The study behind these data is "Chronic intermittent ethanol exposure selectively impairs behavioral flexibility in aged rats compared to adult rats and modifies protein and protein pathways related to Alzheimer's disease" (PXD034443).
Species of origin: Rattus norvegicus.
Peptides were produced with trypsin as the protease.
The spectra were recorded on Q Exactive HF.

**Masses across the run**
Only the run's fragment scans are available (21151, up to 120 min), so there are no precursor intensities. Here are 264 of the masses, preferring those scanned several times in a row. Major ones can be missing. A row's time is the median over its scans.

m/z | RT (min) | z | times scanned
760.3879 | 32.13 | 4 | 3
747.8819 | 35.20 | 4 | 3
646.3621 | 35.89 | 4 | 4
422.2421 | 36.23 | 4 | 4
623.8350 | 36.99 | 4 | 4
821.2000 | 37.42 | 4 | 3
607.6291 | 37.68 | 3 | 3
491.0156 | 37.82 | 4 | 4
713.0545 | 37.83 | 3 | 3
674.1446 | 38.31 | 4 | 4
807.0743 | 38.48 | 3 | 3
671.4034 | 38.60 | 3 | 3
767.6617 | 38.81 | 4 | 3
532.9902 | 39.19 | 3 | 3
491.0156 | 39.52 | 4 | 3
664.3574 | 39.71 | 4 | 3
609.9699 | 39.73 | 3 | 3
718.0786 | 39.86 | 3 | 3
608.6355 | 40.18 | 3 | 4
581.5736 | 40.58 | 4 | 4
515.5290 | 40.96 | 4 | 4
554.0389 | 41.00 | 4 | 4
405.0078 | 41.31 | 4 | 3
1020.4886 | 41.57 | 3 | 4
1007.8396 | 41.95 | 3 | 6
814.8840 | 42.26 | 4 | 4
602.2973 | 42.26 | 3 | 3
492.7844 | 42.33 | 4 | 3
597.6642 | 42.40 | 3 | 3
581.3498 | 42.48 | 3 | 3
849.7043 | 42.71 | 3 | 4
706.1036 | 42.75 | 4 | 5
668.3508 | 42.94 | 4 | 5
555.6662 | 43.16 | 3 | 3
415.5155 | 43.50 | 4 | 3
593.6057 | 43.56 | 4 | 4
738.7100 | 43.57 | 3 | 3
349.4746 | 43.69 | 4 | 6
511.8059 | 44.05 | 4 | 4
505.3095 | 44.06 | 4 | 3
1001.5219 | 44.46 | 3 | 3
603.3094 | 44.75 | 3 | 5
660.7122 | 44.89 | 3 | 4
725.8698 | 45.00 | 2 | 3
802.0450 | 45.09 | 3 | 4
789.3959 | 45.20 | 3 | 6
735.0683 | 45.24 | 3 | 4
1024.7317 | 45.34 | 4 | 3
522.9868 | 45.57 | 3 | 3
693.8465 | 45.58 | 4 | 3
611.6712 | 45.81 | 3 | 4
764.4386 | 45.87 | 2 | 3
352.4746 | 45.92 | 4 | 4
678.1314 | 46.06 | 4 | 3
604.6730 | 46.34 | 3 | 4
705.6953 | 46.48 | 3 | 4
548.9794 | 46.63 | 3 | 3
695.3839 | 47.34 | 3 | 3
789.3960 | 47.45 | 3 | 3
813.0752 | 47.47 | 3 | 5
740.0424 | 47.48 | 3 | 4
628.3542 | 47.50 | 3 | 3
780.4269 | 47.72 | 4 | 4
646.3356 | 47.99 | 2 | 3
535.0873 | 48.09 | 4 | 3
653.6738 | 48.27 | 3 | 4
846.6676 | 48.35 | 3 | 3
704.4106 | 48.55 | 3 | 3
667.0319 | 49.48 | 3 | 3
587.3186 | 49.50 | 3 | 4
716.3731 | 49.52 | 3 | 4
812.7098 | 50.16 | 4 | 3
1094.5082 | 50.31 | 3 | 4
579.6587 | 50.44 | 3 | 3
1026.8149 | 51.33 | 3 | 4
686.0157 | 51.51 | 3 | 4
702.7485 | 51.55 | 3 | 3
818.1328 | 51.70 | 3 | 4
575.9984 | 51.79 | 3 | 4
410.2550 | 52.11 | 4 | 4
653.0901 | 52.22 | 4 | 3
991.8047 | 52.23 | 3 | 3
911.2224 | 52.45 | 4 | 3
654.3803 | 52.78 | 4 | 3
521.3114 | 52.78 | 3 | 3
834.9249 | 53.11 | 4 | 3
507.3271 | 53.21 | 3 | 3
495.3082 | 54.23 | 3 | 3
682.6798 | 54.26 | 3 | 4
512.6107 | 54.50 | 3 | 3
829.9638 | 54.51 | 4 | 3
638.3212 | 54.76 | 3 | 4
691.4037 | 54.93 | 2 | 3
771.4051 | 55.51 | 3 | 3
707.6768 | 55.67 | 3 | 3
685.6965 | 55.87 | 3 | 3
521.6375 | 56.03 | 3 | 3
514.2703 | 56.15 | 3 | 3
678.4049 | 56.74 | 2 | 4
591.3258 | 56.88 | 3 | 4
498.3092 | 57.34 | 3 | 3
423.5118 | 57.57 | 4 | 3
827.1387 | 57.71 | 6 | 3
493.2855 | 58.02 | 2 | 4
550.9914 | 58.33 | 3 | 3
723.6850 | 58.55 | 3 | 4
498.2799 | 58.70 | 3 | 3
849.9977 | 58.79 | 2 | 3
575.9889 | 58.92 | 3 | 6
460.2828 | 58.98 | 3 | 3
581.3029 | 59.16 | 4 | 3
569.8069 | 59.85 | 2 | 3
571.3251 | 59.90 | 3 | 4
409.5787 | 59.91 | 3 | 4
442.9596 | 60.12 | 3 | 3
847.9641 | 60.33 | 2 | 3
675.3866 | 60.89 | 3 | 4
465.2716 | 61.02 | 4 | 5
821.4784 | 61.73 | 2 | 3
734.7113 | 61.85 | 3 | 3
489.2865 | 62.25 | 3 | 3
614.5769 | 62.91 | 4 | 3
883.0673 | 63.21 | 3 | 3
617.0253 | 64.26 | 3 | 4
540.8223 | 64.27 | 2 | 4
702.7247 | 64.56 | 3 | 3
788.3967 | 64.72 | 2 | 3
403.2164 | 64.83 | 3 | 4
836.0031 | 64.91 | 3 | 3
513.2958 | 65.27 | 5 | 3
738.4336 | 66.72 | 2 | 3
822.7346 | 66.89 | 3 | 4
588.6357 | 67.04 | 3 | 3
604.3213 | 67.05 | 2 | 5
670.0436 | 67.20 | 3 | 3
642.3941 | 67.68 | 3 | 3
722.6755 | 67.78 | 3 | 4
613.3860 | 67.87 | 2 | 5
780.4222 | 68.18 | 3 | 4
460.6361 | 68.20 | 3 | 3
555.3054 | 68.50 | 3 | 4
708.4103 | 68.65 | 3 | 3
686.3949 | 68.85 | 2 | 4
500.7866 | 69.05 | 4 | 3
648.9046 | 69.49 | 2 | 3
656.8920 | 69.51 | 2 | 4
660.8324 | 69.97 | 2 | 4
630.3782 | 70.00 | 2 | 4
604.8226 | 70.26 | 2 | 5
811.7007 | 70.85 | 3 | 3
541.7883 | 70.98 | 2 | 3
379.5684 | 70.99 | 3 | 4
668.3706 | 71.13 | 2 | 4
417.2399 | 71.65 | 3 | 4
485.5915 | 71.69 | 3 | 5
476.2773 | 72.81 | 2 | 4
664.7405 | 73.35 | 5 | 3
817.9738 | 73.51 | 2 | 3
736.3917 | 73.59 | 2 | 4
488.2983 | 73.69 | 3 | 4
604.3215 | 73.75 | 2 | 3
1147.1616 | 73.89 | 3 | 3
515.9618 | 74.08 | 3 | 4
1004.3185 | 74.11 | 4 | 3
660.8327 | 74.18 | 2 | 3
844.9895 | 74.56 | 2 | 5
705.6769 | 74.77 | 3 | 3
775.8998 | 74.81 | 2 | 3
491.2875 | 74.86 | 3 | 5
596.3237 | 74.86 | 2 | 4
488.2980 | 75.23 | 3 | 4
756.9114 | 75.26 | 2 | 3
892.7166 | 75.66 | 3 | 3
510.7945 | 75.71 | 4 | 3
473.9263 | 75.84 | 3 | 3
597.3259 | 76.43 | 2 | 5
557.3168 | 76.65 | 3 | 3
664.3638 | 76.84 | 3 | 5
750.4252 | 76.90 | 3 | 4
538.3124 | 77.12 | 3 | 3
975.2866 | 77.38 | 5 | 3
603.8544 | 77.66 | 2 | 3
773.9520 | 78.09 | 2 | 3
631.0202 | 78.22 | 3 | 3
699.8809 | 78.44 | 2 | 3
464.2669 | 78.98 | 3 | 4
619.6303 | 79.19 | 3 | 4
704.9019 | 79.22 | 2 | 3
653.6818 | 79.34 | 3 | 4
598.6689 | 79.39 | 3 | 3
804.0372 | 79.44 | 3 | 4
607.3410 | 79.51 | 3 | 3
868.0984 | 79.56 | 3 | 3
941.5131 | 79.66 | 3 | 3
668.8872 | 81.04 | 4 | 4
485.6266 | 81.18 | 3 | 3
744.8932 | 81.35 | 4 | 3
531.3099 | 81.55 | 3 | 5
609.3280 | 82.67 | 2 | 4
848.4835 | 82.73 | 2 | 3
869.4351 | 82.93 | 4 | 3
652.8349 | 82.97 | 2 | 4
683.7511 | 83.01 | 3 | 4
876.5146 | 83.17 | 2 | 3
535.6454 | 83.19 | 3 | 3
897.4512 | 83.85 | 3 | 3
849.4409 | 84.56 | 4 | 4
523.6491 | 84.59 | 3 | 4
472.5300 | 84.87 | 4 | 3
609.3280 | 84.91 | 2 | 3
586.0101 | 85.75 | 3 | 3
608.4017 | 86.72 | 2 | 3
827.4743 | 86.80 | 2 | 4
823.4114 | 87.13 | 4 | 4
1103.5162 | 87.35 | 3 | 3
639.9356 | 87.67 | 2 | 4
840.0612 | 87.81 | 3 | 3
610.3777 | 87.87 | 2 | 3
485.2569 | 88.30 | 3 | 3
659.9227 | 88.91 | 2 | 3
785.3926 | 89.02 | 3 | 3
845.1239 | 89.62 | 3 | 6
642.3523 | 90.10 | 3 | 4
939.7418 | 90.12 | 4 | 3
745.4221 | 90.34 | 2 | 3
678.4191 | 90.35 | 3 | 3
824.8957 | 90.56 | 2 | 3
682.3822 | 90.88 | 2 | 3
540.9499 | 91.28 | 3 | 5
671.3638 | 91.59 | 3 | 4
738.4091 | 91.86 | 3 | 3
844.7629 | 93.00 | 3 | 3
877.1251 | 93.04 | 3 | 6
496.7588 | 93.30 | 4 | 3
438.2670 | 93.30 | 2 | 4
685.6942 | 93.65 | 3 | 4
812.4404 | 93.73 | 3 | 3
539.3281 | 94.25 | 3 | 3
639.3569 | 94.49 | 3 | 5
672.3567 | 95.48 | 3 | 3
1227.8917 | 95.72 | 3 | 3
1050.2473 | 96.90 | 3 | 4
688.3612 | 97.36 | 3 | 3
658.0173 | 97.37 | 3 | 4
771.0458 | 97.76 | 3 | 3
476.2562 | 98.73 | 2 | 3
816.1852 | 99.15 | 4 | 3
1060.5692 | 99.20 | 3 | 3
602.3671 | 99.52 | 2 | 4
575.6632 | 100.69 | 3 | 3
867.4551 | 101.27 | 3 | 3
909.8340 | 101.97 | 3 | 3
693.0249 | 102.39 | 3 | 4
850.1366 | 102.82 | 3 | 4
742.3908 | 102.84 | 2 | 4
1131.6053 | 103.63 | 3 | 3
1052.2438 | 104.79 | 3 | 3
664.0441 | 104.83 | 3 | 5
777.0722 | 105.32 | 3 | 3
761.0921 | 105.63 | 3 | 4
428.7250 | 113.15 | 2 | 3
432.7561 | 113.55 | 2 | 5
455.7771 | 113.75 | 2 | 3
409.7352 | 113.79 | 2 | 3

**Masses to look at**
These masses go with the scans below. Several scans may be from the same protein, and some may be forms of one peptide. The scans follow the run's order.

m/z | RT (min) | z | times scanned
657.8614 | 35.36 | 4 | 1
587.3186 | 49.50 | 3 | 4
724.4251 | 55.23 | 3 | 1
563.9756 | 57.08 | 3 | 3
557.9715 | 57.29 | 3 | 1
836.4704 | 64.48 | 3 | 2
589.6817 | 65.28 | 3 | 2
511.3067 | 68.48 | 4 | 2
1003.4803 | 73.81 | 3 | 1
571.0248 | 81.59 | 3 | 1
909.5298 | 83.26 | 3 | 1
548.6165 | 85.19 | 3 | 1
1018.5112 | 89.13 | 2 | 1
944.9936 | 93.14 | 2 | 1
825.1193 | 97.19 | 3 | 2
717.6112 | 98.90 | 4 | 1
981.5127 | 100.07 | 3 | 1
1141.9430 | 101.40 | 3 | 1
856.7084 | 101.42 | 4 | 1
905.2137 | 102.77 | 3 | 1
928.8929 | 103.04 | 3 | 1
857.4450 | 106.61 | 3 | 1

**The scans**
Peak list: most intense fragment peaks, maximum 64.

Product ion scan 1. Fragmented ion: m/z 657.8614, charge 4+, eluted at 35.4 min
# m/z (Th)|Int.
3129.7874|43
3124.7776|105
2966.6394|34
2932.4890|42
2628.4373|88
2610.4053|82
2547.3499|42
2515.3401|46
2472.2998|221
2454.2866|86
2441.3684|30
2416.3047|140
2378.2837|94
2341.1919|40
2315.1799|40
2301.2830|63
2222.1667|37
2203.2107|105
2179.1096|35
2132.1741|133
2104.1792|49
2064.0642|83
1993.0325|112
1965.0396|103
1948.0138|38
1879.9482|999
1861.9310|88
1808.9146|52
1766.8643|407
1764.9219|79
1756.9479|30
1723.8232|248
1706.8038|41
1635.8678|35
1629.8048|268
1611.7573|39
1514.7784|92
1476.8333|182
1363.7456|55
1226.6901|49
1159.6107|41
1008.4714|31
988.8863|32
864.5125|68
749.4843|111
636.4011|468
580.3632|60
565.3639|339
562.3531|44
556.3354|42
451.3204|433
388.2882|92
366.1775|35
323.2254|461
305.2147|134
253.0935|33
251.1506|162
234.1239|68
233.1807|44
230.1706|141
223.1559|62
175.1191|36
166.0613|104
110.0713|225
Assignments:
451.3204	y1
565.3639	y2
636.4011	y3
749.4843	y4
864.5125	y5
1756.9479	y10
1476.8333	b8
1764.9219	b10
1879.9482	b11
1993.0325	b12
2064.0642	b13
1861.9310	b11-H2O
1965.0396	a12
2628.4373	p
253.0935	internal HD
110.0713	imm. H
305.2147	cleaved tag
Assignment: [+304.2071]-IHDTTGK[+304.2071]DC[+57.0215]QDIANK[+304.2071] (99%)
Source protein: Fibrinogen gamma chain (Fgg, P02680)

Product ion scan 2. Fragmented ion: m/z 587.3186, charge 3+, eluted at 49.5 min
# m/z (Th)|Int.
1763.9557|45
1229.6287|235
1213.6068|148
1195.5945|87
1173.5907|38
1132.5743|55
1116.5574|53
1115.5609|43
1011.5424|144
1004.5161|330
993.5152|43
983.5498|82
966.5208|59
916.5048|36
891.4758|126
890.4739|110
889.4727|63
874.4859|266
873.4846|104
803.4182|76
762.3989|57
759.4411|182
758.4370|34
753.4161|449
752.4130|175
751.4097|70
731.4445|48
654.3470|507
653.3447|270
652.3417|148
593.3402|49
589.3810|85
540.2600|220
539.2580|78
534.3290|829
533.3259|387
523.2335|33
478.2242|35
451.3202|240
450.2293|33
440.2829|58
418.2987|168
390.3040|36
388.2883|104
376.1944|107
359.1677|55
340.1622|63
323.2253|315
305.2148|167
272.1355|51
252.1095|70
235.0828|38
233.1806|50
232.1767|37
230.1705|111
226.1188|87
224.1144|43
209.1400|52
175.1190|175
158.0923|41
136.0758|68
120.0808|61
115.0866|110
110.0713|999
Assignments:
175.1190	y1
376.1944	y3
539.2580	y4
652.3417	y5
751.4097	y6
418.2987	b1
533.3259	b2
758.4370	b4
158.0923	y1-NH3
272.1355	y2-NH3
359.1677	y3-NH3
390.3040	a1
340.1622	internal PQN
110.0713	imm. H
136.0758	imm. Y
305.2148	cleaved tag
Assignment: [+304.2071]-LDPQNHVLYSNR (99%)
Source protein: Stress-induced-phosphoprotein 1 (Stip1, O35814)

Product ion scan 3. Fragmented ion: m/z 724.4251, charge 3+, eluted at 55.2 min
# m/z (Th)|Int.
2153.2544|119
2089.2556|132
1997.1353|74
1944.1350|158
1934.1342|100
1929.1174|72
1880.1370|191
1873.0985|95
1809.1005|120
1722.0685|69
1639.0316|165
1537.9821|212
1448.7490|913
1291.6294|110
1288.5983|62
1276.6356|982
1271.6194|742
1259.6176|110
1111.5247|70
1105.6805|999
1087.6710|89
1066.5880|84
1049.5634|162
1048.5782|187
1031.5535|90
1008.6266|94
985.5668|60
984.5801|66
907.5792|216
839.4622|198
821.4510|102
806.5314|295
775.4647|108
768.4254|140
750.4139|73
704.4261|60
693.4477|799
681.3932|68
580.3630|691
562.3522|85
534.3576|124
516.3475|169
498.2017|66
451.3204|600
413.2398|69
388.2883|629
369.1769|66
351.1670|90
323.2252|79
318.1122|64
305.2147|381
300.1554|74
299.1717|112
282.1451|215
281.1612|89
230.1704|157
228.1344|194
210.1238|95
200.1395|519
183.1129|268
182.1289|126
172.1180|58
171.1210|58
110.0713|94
Assignments:
451.3204	y1
580.3630	y2
693.4477	y3
806.5314	y4
907.5792	y5
1008.6266	y6
1105.6805	y7
1537.9821	y8
1639.0316	y9
1873.0985	y11
1944.1350	y12
228.1344	b2
299.1717	b3
1066.5880	b7
562.3522	y2-H2O
1087.6710	y7-H2O
1722.0685	y10-CH4SO
1809.1005	y11-CH4SO
1880.1370	y12-CH4SO
210.1238	b2-H2O
281.1612	b3-H2O
282.1451	b3-NH3
369.1769	b4-NH3
1048.5782	b7-H2O
1049.5634	b7-NH3
200.1395	a2
300.1554	internal PTT
413.2398	internal PTTI
516.3475	internal TK[+304.2071]-H2O
534.3576	internal TK[+304.2071]
681.3932	internal M[+15.9949]TK[+304.2071]
768.4254	internal SM[+15.9949]TK[+304.2071]
305.2147	cleaved tag
Assignment: QVASM[+15.9949]TK[+304.2071]PTTIIEK[+304.2071] (99%)
Source protein: Fatty acid-binding protein, heart (Fabp3, P07483)

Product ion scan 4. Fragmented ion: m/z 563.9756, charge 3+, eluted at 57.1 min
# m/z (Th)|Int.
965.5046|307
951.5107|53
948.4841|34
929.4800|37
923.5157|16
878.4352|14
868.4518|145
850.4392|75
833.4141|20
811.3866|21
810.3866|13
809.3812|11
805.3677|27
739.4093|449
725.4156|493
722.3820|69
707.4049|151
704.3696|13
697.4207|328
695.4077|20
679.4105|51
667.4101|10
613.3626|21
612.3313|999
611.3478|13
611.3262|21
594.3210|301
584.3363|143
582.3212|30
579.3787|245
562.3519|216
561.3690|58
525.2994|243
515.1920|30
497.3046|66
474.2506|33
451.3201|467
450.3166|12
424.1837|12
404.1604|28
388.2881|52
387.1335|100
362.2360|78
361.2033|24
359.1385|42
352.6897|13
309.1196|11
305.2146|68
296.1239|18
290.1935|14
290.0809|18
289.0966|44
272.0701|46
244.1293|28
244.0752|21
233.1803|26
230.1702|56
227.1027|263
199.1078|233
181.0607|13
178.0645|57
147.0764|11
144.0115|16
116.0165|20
Assignments:
451.3201	y1
579.3787	y2
290.1935	y2²⁺
739.4093	y3
868.4518	y4
965.5046	y5
362.2360	b1
525.2994	b2
612.3313	b3
725.4156	b4
951.5107	b6
561.3690	y2-H2O
562.3519	y2-NH3
722.3820	y3-NH3
850.4392	y4-H2O
948.4841	y5-NH3
474.2506	y5-H2O²⁺
594.3210	b3-H2O
707.4049	b4-H2O
497.3046	a2
584.3363	a3
697.4207	a4
923.5157	a6
199.1078	internal PE-CO
227.1027	internal PE
272.0701	internal EC[+57.0215]-H2O
289.0966	internal C[+57.0215]Q
290.0809	internal EC[+57.0215]
387.1335	internal PEC[+57.0215]
515.1920	internal PEC[+57.0215]Q
305.2146	cleaved tag
Assignment: [+304.2071]-GYSIPEC[+57.0215]QK[+304.2071] (99%)
Source protein: Citrate synthase, mitochondrial (Cs, Q8VHF5)

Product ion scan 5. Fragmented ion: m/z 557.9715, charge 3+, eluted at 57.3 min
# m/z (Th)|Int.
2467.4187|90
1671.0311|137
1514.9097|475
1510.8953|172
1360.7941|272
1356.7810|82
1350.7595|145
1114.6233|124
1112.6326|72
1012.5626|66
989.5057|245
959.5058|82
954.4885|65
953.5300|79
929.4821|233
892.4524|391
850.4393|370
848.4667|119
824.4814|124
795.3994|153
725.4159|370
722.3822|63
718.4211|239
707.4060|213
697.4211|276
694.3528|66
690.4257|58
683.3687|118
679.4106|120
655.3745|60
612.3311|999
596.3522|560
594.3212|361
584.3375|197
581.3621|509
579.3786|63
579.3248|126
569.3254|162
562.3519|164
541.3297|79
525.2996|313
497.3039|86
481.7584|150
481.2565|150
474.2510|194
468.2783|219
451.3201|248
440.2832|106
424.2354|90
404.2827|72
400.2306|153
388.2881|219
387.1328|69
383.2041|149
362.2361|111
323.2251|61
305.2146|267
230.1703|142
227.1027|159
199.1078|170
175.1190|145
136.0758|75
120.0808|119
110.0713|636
Relative to scan 4, this peptide measures about 18.01 Da lighter. Shared peaks include scan 4's b1, b2, b3, b4, y1 and y2. Moved by the same mass: scan 4's y4 to 850.4393.
Assignments:
451.3201	y1
579.3786	y2
850.4393	y4
474.2510	y5²⁺
362.2361	b1
525.2996	b2
612.3311	b3
725.4159	b4
562.3519	y2-NH3
722.3822	y3-NH3
929.4821	y5-H2O
594.3212	b3-H2O
707.4060	b4-H2O
497.3039	a2
584.3375	a3
697.4211	a4
136.0758	imm. Y
305.2146	cleaved tag
Assignment: [+304.2071]-GYSIPE[-18.0106]C[+57.0215]QK[+304.2071] (90%)
Source protein: Citrate synthase, mitochondrial (Cs, Q8VHF5)

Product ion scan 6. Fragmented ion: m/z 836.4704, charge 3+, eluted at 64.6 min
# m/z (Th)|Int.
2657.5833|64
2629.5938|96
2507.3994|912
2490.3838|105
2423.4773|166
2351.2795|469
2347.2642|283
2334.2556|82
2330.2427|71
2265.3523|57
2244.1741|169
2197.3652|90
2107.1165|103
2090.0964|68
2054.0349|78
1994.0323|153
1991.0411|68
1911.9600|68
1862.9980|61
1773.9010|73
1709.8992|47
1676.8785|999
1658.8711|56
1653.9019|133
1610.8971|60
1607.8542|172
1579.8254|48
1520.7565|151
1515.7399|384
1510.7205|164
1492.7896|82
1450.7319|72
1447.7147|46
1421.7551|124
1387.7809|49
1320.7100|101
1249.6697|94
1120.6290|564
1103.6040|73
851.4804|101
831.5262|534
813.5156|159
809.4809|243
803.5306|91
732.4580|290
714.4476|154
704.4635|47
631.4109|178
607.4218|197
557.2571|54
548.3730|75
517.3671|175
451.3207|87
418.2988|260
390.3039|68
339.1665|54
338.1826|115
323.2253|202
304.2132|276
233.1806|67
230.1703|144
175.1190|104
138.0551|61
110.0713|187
Assignments:
175.1190	y1
607.4218	y2
304.2132	y2²⁺
809.4809	y4
1120.6290	y7
1249.6697	y8
1320.7100	y9
1421.7551	y10
1492.7896	y11
1579.8254	y12
1676.8785	y13
1991.0411	y16
2090.0964	y17
418.2988	b1
517.3671	b2
631.4109	b3
732.4580	b4
831.5262	b5
1387.7809	b11
1103.6040	y7-NH3
1658.8711	y13-H2O
714.4476	b4-H2O
813.5156	b5-H2O
390.3039	a1
704.4635	a4
803.5306	a5
2507.3994	p
557.2571	internal PSATAE
Assignment: [+304.2071]-LVNTVPSATAEPVDSDK[+304.2071]R (99%)
Source protein: cysteine--tRNA ligase (Cars2, A0A8I5ZXZ9)

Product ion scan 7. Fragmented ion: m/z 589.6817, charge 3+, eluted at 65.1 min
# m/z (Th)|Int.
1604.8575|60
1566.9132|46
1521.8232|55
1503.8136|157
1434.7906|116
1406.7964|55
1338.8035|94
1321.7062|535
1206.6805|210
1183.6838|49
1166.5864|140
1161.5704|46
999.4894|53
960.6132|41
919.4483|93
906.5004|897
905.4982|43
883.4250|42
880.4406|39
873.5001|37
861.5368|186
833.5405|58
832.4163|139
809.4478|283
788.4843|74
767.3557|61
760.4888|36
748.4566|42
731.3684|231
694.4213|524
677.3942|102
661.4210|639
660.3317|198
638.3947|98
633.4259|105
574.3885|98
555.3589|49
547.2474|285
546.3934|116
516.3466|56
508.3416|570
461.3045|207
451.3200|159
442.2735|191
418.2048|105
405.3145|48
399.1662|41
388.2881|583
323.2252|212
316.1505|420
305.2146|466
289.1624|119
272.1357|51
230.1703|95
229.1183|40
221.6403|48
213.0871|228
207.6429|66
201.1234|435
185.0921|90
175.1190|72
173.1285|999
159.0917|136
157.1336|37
Assignments:
451.3200	y1
508.3416	y2
694.4213	y3
809.4478	y4
906.5004	y5
1338.8035	y6
1566.9132	y8
201.1234	b2
316.1505	b3
861.5368	b5
677.3942	y3-NH3
173.1285	a2
833.5405	a5
185.0921	internal PD-CO
213.0871	internal PD
229.1183	internal DL
399.1662	internal PDW
546.3934	internal LK[+304.2071]
661.4210	internal DLK[+304.2071]
760.4888	internal VDLK[+304.2071]
159.0917	imm. W
305.2146	cleaved tag
Assignment: TVDLK[+304.2071]PDWGK[+304.2071] (99%)
Source protein: Stress-induced-phosphoprotein 1 (Stip1, O35814)

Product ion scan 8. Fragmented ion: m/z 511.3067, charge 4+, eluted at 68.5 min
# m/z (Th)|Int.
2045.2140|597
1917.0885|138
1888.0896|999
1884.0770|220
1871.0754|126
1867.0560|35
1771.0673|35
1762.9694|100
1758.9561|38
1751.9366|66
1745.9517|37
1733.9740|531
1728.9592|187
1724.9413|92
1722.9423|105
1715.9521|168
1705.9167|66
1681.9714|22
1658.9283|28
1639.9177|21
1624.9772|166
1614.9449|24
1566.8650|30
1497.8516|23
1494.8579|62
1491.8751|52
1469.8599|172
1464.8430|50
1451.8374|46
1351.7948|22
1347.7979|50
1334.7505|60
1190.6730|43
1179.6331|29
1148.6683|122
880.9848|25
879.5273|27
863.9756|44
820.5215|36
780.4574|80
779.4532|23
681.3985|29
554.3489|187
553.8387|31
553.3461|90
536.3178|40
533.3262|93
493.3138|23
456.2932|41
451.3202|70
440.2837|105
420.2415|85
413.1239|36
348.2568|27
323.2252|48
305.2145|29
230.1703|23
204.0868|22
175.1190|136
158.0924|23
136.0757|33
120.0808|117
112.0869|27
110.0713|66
Assignments: nothing assigned
Assignment: no peptide assigned

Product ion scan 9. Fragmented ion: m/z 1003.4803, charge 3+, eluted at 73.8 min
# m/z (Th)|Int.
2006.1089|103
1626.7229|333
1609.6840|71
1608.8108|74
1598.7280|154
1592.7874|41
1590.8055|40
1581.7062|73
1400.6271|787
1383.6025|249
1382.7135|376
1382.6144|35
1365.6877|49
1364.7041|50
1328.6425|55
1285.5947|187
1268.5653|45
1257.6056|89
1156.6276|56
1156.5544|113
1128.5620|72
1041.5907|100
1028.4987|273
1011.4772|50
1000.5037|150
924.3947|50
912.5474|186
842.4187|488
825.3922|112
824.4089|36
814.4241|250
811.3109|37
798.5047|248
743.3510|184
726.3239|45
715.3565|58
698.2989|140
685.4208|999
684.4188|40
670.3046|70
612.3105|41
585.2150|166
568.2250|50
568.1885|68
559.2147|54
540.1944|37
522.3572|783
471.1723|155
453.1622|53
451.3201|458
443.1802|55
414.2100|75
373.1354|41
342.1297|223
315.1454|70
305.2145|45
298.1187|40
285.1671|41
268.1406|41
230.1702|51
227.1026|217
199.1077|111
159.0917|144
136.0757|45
Assignments:
451.3201	y1
522.3572	y2
685.4208	y3
798.5047	y4
912.5474	y5
1041.5907	y6
1156.6276	y7
1382.7135	y9
1608.8108	y11
285.1671	b2
414.2100	b3
612.3105	b5
743.3510	b6
842.4187	b7
1028.4987	b8
1156.5544	b9
1285.5947	b10
1400.6271	b11
1626.7229	b13
1364.7041	y9-H2O
1365.6877	y9-NH3
1590.8055	y11-H2O
268.1406	b2-NH3
726.3239	b6-NH3
824.4089	b7-H2O
825.3922	b7-NH3
1011.4772	b8-NH3
1268.5653	b10-NH3
1382.6144	b11-H2O
1383.6025	b11-NH3
1609.6840	b13-NH3
715.3565	a6
814.4241	a7
1000.5037	a8
1128.5620	a9
1257.6056	a10
1598.7280	a13
199.1077	internal PT
227.1026	internal EP
315.1454	internal WQ
342.1297	internal EDP
373.1354	internal QED
471.1723	internal EDPE
559.2147	internal WQED
568.2250	internal PEPED
585.2150	internal PEDEN
698.2989	internal PEDENL
136.0757	imm. Y
159.0917	imm. W
305.2145	cleaved tag
Assignment: QREPTMVWQEDPEPEDENLYAK[+304.2071] (99%)
Source protein: NADH dehydrogenase [ubiquinone] 1 beta subcomplex subunit 11, mitochondrial (Ndufb11, A6JZT7)

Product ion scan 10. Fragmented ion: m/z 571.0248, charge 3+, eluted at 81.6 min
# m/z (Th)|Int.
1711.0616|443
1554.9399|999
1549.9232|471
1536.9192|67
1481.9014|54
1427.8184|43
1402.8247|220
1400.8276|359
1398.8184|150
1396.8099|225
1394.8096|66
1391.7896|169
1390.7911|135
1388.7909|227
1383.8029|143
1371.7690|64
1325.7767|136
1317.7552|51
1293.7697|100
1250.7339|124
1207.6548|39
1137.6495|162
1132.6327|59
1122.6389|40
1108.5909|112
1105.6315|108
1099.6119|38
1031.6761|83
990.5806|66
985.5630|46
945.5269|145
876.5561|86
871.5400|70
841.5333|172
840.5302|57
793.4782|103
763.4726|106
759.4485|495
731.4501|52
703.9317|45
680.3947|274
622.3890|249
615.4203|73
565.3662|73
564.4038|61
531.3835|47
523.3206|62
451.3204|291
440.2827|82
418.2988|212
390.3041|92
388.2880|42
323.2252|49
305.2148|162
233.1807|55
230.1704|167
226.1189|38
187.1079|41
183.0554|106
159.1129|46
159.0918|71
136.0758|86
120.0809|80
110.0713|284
Assignments:
451.3204	y1
565.3662	y3
680.3947	y4
793.4782	y5
1031.6761	b7
1711.0616	p
305.2148	cleaved tag
Assignment: VK[+304.2071]SVVTLDGGK[+304.2071] (60%); alternatively anything else (40%)
Source protein: Fatty acid-binding protein, heart (Fabp3, P07483), if the peptide is right

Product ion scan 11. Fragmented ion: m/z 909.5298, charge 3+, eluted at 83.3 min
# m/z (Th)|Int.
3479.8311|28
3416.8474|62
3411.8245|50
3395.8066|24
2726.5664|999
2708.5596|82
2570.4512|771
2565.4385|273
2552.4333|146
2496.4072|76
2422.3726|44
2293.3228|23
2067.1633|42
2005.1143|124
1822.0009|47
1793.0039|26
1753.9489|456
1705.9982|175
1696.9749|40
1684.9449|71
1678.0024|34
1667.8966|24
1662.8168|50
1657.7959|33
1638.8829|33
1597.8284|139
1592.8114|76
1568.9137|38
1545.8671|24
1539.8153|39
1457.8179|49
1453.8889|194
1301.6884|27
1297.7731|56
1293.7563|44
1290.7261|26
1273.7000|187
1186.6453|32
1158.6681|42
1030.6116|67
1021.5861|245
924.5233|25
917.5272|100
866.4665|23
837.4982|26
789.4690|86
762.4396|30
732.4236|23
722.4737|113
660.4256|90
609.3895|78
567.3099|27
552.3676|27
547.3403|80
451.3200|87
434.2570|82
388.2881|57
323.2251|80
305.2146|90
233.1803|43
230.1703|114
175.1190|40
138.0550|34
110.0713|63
Assignments:
451.3200	y1
552.3676	y2
609.3895	y3
722.4737	y4
837.4982	y5
1021.5861	y7
1453.8889	y8
1568.9137	y9
1696.9749	y10
2067.1633	y13
2293.3228	y15
434.2570	b1
547.3403	b2
660.4256	b3
789.4690	b4
917.5272	b5
1030.6116	b6
1158.6681	b7
1273.7000	b8
1705.9982	b9
2005.1143	b12
1678.0024	a9
2726.5664	p
732.4236	internal N[+0.9840]K[+304.2071]PS
305.2146	cleaved tag
Assignment: [+304.2071]-ELIEQLQN[+0.9840]K[+304.2071]PSDLGTK[+304.2071] (99%)
Source protein: Stress-induced-phosphoprotein 1 (Stip1, O35814)

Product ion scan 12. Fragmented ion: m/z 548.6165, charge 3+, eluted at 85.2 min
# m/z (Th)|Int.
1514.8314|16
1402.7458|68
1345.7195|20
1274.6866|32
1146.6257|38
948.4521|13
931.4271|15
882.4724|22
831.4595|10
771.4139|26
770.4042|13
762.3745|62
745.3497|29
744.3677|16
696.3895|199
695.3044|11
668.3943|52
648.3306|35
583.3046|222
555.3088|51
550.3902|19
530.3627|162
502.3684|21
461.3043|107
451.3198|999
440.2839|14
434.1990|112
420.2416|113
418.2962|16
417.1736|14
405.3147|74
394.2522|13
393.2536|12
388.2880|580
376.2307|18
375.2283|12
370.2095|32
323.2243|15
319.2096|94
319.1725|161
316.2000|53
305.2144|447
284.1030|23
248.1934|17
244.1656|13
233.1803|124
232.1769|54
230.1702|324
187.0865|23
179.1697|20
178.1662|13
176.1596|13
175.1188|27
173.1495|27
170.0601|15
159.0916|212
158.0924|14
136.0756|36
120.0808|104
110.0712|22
Assignments:
175.1188	y1
319.1725	y3
434.1990	y4
648.3306	y6
762.3745	y7
948.4521	y8
420.2416	b1
583.3046	b2
696.3895	b3
882.4724	b4
158.0924	y1-NH3
417.1736	y4-NH3
744.3677	y7-H2O
745.3497	y7-NH3
931.4271	y8-NH3
555.3088	a2
668.3943	a3
136.0756	imm. Y
159.0916	imm. W
305.2144	cleaved tag
Assignment: [+304.2071]-DYIWNTLN[+0.9840]SGR (99%)
Source protein: Citrate synthase, mitochondrial (Cs, Q8VHF5)

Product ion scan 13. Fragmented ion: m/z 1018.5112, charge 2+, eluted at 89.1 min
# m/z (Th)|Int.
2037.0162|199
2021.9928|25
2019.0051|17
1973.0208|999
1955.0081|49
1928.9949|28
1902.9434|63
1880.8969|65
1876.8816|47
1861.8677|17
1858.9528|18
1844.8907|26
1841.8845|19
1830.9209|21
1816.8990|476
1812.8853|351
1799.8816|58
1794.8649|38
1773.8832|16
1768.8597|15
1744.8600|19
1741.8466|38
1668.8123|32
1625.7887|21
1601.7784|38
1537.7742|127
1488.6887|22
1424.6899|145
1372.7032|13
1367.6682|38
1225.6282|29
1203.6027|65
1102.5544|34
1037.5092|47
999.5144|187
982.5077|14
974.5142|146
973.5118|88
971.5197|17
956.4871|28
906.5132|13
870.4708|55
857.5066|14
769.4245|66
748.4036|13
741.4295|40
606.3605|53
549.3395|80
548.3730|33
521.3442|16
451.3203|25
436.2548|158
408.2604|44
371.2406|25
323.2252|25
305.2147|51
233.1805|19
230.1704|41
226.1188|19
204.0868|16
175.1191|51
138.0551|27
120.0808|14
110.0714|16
Assignments:
175.1191	y1
1037.5092	y8
436.2548	b1
549.3395	b2
606.3605	b3
769.4245	b4
870.4708	b5
999.5144	b6
1601.7784	b11
371.2406	y3-CH4SO
748.4036	y6-CH4SO
973.5118	y8-CH4SO
1102.5544	y9-CH4SO
1203.6027	y10-CH4SO
1844.8907	b13-NH3
408.2604	a1
521.3442	a2
741.4295	a4
971.5197	a6
120.0808	imm. F
305.2147	cleaved tag
Assignment: [+304.2071]-MLGYTEPQFTELM[+15.9949]R (98%)
Source protein: a variant or close relative of Citrate synthase, mitochondrial (Cs, Q8VHF5)

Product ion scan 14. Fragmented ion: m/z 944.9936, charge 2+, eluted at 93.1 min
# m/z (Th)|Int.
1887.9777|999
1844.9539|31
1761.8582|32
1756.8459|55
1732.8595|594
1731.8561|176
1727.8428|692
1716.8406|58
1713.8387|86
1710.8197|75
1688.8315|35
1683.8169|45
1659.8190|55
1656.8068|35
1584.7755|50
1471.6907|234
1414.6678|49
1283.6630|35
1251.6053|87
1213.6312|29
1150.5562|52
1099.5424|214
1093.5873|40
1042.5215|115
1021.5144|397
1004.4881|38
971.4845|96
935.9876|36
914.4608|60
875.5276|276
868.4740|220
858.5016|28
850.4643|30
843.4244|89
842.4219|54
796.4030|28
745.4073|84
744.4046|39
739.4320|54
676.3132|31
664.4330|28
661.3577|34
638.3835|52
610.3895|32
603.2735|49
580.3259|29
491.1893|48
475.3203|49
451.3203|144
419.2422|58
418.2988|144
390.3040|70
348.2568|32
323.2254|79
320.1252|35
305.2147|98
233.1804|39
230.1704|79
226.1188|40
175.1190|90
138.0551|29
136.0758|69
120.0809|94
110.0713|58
Assignments:
175.1190	y1
419.2422	y3
796.4030	y6
1021.5144	y8
1150.5562	y9
1251.6053	y10
1414.6678	y11
1471.6907	y12
418.2988	b1
475.3203	b2
638.3835	b3
739.4320	b4
868.4740	b5
1093.5873	b7
1004.4881	y8-NH3
850.4643	b5-H2O
390.3040	a1
610.3895	a3
935.9876	p-H2O²⁺
603.2735	internal PQFTE
120.0809	imm. F
136.0758	imm. Y
305.2147	cleaved tag
Assignment: [+304.2071]-LGYTEPQFTELMR (99%)
Source protein: a variant or close relative of Citrate synthase, mitochondrial (Cs, Q8VHF5)

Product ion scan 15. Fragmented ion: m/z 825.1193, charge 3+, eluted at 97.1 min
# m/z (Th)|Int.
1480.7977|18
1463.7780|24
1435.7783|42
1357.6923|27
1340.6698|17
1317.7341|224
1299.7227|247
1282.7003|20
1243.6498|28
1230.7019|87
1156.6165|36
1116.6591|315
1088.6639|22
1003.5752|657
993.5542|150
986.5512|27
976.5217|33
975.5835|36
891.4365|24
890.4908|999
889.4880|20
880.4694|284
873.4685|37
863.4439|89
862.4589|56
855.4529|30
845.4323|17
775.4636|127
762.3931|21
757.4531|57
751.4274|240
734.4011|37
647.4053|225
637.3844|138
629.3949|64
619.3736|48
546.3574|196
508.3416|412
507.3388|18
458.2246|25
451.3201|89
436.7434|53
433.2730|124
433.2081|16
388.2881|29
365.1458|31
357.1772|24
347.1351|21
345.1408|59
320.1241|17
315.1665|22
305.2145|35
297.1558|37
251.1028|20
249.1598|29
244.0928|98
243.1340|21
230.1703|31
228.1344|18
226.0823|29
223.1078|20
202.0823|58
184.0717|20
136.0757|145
Assignments:
451.3201	y1
508.3416	y2
637.3844	y3
751.4274	y4
880.4694	y5
993.5542	y6
1156.6165	y7
1243.6498	y8
1357.6923	y9
433.2730	b1
546.3574	b2
647.4053	b3
775.4636	b4
890.4908	b5
1003.5752	b6
1116.6591	b7
1230.7019	b8
1317.7341	b9
1480.7977	b10
619.3736	y3-H2O
734.4011	y4-NH3
862.4589	y5-H2O
863.4439	y5-NH3
976.5217	y6-NH3
1340.6698	y9-NH3
629.3949	b3-H2O
757.4531	b4-H2O
873.4685	b5-NH3
986.5512	b6-NH3
1299.7227	b9-H2O
1463.7780	b10-NH3
975.5835	a6
1088.6639	a7
184.0717	internal NS-H2O
202.0823	internal NS
223.1078	internal SY-CO
228.1344	internal LN
243.1340	internal IE
244.0928	internal QD
251.1028	internal SY
297.1558	internal LNS-H2O
315.1665	internal LNS
345.1408	internal TQD
347.1351	internal NSY-H2O
357.1772	internal QDL
365.1458	internal NSY
458.2246	internal LTQD
136.0757	imm. Y
305.2145	cleaved tag
Assignment: [+304.2071]-QLTQDLLNSYIENEGK[+304.2071] (99%)
Source protein: Heat shock 70 kDa protein 4L (Hspa4l, F7F2F3)

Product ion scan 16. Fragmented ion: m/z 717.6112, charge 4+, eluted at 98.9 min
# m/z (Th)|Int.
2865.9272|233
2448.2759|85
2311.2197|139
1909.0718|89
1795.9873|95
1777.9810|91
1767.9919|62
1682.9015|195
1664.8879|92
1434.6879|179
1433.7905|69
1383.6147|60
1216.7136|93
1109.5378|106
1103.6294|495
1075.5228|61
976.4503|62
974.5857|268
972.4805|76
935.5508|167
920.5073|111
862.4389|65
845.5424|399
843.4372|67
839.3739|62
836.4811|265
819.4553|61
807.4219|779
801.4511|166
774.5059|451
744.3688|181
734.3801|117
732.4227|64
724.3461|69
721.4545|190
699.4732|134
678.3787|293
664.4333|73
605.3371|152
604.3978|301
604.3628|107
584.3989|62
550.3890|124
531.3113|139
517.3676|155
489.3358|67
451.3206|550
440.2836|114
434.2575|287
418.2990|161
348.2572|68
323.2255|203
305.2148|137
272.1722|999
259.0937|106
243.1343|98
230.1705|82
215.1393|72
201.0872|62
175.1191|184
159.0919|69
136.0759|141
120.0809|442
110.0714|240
Assignments:
175.1191	y1
272.1722	y2
744.3688	y6
843.4372	y7
972.4805	y8
1109.5378	y9
434.2575	b1
531.3113	b2
678.3787	b3
807.4219	b4
920.5073	b5
110.0714	imm. H
120.0809	imm. F
136.0759	imm. Y
305.2148	cleaved tag
Assignment: [+304.2071]-EPFELEAFYTNLHEVPYPDPR (99%)
Source protein: Heat shock 70 kDa protein 4L (Hspa4l, F7F2F3)

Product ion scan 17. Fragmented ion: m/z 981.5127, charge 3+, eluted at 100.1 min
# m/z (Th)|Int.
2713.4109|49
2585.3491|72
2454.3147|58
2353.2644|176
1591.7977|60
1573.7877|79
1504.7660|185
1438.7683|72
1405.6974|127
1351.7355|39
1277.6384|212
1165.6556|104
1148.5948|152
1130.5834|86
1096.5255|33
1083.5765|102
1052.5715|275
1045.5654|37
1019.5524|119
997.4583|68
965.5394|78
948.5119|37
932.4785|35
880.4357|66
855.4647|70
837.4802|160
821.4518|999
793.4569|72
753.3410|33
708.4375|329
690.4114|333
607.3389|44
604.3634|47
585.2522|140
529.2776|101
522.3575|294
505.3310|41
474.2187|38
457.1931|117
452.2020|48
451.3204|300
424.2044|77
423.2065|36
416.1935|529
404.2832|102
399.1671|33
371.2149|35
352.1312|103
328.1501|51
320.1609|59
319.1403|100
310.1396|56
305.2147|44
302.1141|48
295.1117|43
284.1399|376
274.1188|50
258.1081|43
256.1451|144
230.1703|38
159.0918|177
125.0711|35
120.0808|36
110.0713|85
Assignments:
451.3204	y1
522.3575	y2
708.4375	y3
837.4802	y4
965.5394	y5
1052.5715	y6
1165.6556	y7
1351.7355	y8
1438.7683	y9
404.2832	b1
505.3310	b2
690.4114	b4
821.4518	b5
1019.5524	b7
1148.5948	b8
1277.6384	b9
1405.6974	b10
1504.7660	b11
1591.7977	b12
948.5119	y5-NH3
1130.5834	b8-H2O
1573.7877	b12-H2O
793.4569	a5
258.1081	internal EQ
274.1188	internal SW
310.1396	internal PTE-H2O
328.1501	internal PTE
457.1931	internal PTEE
585.2522	internal PTEEQ
159.0918	imm. W
305.2147	cleaved tag
Assignment: [+304.2071]-VTGQMPTEEQVSWLSQEWAK[+304.2071] (99%)
Source protein: Citrate synthase, mitochondrial (Cs, Q8VHF5)

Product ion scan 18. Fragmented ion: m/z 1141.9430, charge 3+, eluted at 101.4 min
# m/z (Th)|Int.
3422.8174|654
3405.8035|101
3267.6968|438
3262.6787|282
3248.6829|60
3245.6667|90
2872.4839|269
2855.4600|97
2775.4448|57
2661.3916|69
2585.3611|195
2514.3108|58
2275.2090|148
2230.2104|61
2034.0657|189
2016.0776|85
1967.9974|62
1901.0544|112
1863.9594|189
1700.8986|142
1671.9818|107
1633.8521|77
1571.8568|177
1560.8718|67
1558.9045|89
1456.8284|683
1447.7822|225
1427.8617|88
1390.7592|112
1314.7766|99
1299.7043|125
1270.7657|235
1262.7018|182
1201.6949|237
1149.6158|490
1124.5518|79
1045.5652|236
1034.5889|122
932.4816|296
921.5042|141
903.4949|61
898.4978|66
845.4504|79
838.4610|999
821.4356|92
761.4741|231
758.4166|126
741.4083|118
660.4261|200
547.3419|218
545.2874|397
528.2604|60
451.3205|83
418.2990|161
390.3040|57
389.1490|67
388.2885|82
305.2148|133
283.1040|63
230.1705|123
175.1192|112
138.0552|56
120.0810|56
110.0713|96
Assignments:
175.1192	y1
545.2874	y4
741.4083	y6
838.4610	y7
1270.7657	y8
1456.8284	y10
1571.8568	y11
1700.8986	y12
1863.9594	y13
932.4816	y13²⁺
2034.0657	y15
2275.2090	y17
418.2990	b1
547.3419	b2
660.4261	b3
761.4741	b4
921.5042	b5
1034.5889	b6
1149.6158	b7
1262.7018	b8
1390.7592	b9
1447.7822	b10
1560.8718	b11
1967.9974	b14
528.2604	y4-NH3
821.4356	y7-NH3
903.4949	b5-H2O
390.3040	a1
389.1490	internal C[+57.0215]LD
305.2148	cleaved tag
Assignment: [+304.2071]-LELTC[+57.0215]LDLQGIYEDGEK[+304.2071]PPVPC[+57.0215]LR (99%)
Source protein: Autophagy related 2A (Atg2a, A0A8I6A310)

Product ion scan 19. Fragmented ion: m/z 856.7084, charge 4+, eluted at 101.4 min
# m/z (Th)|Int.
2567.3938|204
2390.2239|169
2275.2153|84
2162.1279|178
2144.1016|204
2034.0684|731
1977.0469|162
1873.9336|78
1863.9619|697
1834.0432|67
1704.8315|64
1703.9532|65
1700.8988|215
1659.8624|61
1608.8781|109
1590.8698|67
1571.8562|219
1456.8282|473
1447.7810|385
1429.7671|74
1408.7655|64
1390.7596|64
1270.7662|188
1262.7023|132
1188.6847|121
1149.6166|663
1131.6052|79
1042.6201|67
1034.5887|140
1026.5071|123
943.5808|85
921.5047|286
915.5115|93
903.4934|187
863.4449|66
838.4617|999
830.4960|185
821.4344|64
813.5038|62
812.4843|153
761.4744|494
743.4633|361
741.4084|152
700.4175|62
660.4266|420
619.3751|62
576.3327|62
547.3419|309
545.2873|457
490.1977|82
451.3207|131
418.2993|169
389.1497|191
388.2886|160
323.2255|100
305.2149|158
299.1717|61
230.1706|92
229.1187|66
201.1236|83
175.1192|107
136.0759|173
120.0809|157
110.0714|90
The same neutral mass as scan 18, at another charge and at about the same time. Shared peaks include scan 18's y7, y8, y10, y11, y12, y13, y15 and y17.
Assignments:
175.1192	y1
545.2873	y4
741.4084	y6
838.4617	y7
1270.7662	y8
1456.8282	y10
1571.8562	y11
1700.8988	y12
1863.9619	y13
1977.0469	y14
2034.0684	y15
2162.1279	y16
2275.2153	y17
2390.2239	y18
418.2993	b1
547.3419	b2
660.4266	b3
761.4744	b4
921.5047	b5
1034.5887	b6
1149.6166	b7
1262.7023	b8
1390.7596	b9
1447.7810	b10
821.4344	y7-NH3
2144.1016	y16-H2O
743.4633	b4-H2O
903.4934	b5-H2O
1131.6052	b7-H2O
1429.7671	b10-H2O
201.1236	internal LD-CO
229.1187	internal LD
299.1717	internal LQG
389.1497	internal C[+57.0215]LD
490.1977	internal TC[+57.0215]LD
619.3751	internal GEK[+304.2071]
136.0759	imm. Y
305.2149	cleaved tag
Assignment: [+304.2071]-LELTC[+57.0215]LDLQGIYEDGEK[+304.2071]PPVPC[+57.0215]LR (99%)
Source protein: Autophagy related 2A (Atg2a, A0A8I6A310)

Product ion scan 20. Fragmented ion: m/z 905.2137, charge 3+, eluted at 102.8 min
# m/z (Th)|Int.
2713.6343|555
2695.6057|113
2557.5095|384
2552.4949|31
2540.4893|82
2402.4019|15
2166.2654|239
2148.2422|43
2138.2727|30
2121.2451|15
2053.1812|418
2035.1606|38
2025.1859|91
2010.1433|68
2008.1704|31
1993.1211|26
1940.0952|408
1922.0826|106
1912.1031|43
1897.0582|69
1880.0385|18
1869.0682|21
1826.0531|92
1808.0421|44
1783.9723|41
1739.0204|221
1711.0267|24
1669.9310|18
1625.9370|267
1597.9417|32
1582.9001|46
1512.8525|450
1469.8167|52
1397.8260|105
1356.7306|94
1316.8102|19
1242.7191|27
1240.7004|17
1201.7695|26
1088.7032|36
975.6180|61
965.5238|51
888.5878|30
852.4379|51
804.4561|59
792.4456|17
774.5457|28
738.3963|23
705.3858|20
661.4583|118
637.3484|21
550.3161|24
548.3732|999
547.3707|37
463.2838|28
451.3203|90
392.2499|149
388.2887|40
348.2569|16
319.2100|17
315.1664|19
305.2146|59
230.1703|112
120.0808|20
Assignments:
451.3203	y1
548.3732	y2
661.4583	y3
774.5457	y4
888.5878	y5
975.6180	y6
1088.7032	y7
1316.8102	y9
392.2499	b1
463.2838	b2
550.3161	b3
637.3484	b4
738.3963	b5
852.4379	b6
965.5238	b7
1397.8260	b8
1512.8525	b9
1625.9370	b10
1739.0204	b11
1826.0531	b12
1940.0952	b13
2053.1812	b14
2166.2654	b15
1808.0421	b12-H2O
1922.0826	b13-H2O
2035.1606	b14-H2O
2148.2422	b15-H2O
1597.9417	a10
1711.0267	a11
1912.1031	a13
2025.1859	a14
2138.2727	a15
2713.6343	p
315.1664	internal LSN
305.2146	cleaved tag
Assignment: [+304.2071]-SASSTNLK[+304.2071]DILSNLIPK[+304.2071] (99%)
Source protein: Citrate synthase, mitochondrial (Cs, Q8VHF5)

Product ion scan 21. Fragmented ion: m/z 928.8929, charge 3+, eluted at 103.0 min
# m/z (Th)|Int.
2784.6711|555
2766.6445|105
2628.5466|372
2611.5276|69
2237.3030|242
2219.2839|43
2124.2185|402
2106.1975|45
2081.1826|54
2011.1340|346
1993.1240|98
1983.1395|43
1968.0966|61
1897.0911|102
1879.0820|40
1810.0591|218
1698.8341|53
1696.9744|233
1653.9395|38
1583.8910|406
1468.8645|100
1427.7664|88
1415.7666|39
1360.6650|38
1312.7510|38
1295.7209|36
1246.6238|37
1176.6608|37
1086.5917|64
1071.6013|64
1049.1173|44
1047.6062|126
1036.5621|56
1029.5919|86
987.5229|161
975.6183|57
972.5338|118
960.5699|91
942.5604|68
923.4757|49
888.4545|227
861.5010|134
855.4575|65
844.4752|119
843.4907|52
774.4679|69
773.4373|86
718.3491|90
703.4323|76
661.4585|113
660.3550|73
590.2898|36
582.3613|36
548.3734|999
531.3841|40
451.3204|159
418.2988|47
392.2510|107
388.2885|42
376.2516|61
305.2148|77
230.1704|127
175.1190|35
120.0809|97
Against scan 20, this peptide measures about 71.04 Da heavier. The peaks in common include that scan's y1, y2, y3 and y6. Moved by the same mass: that scan's b6 to 923.4757 (b7 here), b7 to 1036.5621 (b8 here), b8 to 1468.8645 (b9 here), b9 to 1583.8910 (b10 here), b10 to 1696.9744 (b11 here).
Assignments:
451.3204	y1
548.3734	y2
661.4585	y3
975.6183	y6
376.2516	b1
923.4757	b7
1036.5621	b8
1468.8645	b9
1583.8910	b10
1696.9744	b11
1810.0591	b12
1897.0911	b13
2011.1340	b14
2124.2185	b15
2237.3030	b16
1879.0820	b13-H2O
1993.1240	b14-H2O
2106.1975	b15-H2O
2219.2839	b16-H2O
1983.1395	a14
2784.6711	p
305.2148	cleaved tag
Assignment: [+304.2071]-ASASSTNLK[+304.2071]DILSNLIPK[+304.2071] (99%)
Source protein: Citrate synthase, mitochondrial (Cs, Q8VHF5)

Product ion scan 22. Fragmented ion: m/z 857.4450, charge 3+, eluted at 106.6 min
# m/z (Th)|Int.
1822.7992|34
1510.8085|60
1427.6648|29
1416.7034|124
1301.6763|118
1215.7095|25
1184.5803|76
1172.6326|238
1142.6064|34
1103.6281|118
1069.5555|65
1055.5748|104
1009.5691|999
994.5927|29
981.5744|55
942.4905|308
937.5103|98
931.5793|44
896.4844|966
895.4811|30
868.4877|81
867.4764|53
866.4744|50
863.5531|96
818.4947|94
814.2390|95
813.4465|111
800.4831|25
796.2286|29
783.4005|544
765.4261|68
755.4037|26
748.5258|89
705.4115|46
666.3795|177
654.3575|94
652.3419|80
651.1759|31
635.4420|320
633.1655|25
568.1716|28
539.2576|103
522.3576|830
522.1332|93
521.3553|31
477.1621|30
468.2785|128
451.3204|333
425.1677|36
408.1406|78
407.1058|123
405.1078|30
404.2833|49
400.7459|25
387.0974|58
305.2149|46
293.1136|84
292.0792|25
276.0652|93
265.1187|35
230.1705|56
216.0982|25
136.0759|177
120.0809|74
Assignments:
451.3204	y1
522.3576	y2
635.4420	y3
748.5258	y4
863.5531	y5
994.5927	y6
468.2785	b1
654.3575	b2
783.4005	b3
896.4844	b4
1009.5691	b5
1172.6326	b6
1301.6763	b7
1416.7034	b8
1822.7992	b11
755.4037	a3
868.4877	a4
981.5744	a5
265.1187	internal YE-CO
276.0652	internal DC[+57.0215]
292.0792	internal C[+57.0215]M
293.1136	internal YE
387.0974	internal EDC[+57.0215]-H2O
405.1078	internal EDC[+57.0215]
407.1058	internal DC[+57.0215]M
408.1406	internal YED
522.1332	internal DC[+57.0215]MD
568.1716	internal YEDC[+57.0215]
136.0759	imm. Y
305.2149	cleaved tag
Assignment: [+304.2071]-YWELIYEDC[+57.0215]MDLIAK[+304.2071] (99%)
Source protein: Citrate synthase, mitochondrial (Cs, Q8VHF5)

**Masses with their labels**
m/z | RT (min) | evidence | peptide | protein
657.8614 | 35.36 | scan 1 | [+304.2071]-IHDTTGK[+304.2071]DC[+57.0215]QDIANK[+304.2071] | Fgg
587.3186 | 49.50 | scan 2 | [+304.2071]-LDPQNHVLYSNR | Stip1
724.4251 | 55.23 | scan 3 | QVASM[+15.9949]TK[+304.2071]PTTIIEK[+304.2071] | Fabp3
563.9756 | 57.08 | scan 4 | [+304.2071]-GYSIPEC[+57.0215]QK[+304.2071] | Cs
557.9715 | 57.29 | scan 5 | [+304.2071]-GYSIPE[-18.0106]C[+57.0215]QK[+304.2071] | Cs
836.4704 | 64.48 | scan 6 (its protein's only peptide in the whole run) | [+304.2071]-LVNTVPSATAEPVDSDK[+304.2071]R | Cars2 (rests on one peptide)
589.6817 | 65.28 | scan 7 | TVDLK[+304.2071]PDWGK[+304.2071] | Stip1
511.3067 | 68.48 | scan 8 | unlabelled | -
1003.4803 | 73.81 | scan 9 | QREPTMVWQEDPEPEDENLYAK[+304.2071] | Ndufb11
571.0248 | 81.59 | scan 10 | VK[+304.2071]SVVTLDGGK[+304.2071] (uncertain) | Fabp3, if the peptide is right
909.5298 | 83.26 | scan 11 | [+304.2071]-ELIEQLQN[+0.9840]K[+304.2071]PSDLGTK[+304.2071] | Stip1
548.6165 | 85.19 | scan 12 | [+304.2071]-DYIWNTLN[+0.9840]SGR | Cs
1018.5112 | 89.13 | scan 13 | [+304.2071]-MLGYTEPQFTELM[+15.9949]R | a variant or close relative of Cs
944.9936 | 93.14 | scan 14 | [+304.2071]-LGYTEPQFTELMR | a variant or close relative of Cs
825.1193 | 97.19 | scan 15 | [+304.2071]-QLTQDLLNSYIENEGK[+304.2071] | Hspa4l
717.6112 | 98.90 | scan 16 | [+304.2071]-EPFELEAFYTNLHEVPYPDPR | Hspa4l
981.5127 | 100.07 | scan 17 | [+304.2071]-VTGQMPTEEQVSWLSQEWAK[+304.2071] | Cs
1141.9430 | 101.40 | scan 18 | [+304.2071]-LELTC[+57.0215]LDLQGIYEDGEK[+304.2071]PPVPC[+57.0215]LR | Atg2a
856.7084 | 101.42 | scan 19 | [+304.2071]-LELTC[+57.0215]LDLQGIYEDGEK[+304.2071]PPVPC[+57.0215]LR | Atg2a
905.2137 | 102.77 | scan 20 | [+304.2071]-SASSTNLK[+304.2071]DILSNLIPK[+304.2071] | Cs
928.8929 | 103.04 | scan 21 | [+304.2071]-ASASSTNLK[+304.2071]DILSNLIPK[+304.2071] | Cs
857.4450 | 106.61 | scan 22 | [+304.2071]-YWELIYEDC[+57.0215]MDLIAK[+304.2071] | Cs

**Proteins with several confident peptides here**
- Scans 2, 7 and 11: 3 peptides of Stress-induced-phosphoprotein 1 (Stip1, O35814). These scans cover residues 33-44, 64-73 and 154-169 of its 543 residues.
- Scans 4, 5, 12, 13, 14, 17, 20, 21 and 22: 8 peptides of Citrate synthase, mitochondrial (Cs, Q8VHF5) or of its close relatives.
- Scans 15 and 16: 2 peptides of Heat shock 70 kDa protein 4L (Hspa4l, F7F2F3). These scans cover residues 617-637 and 770-785 of its 1017 residues.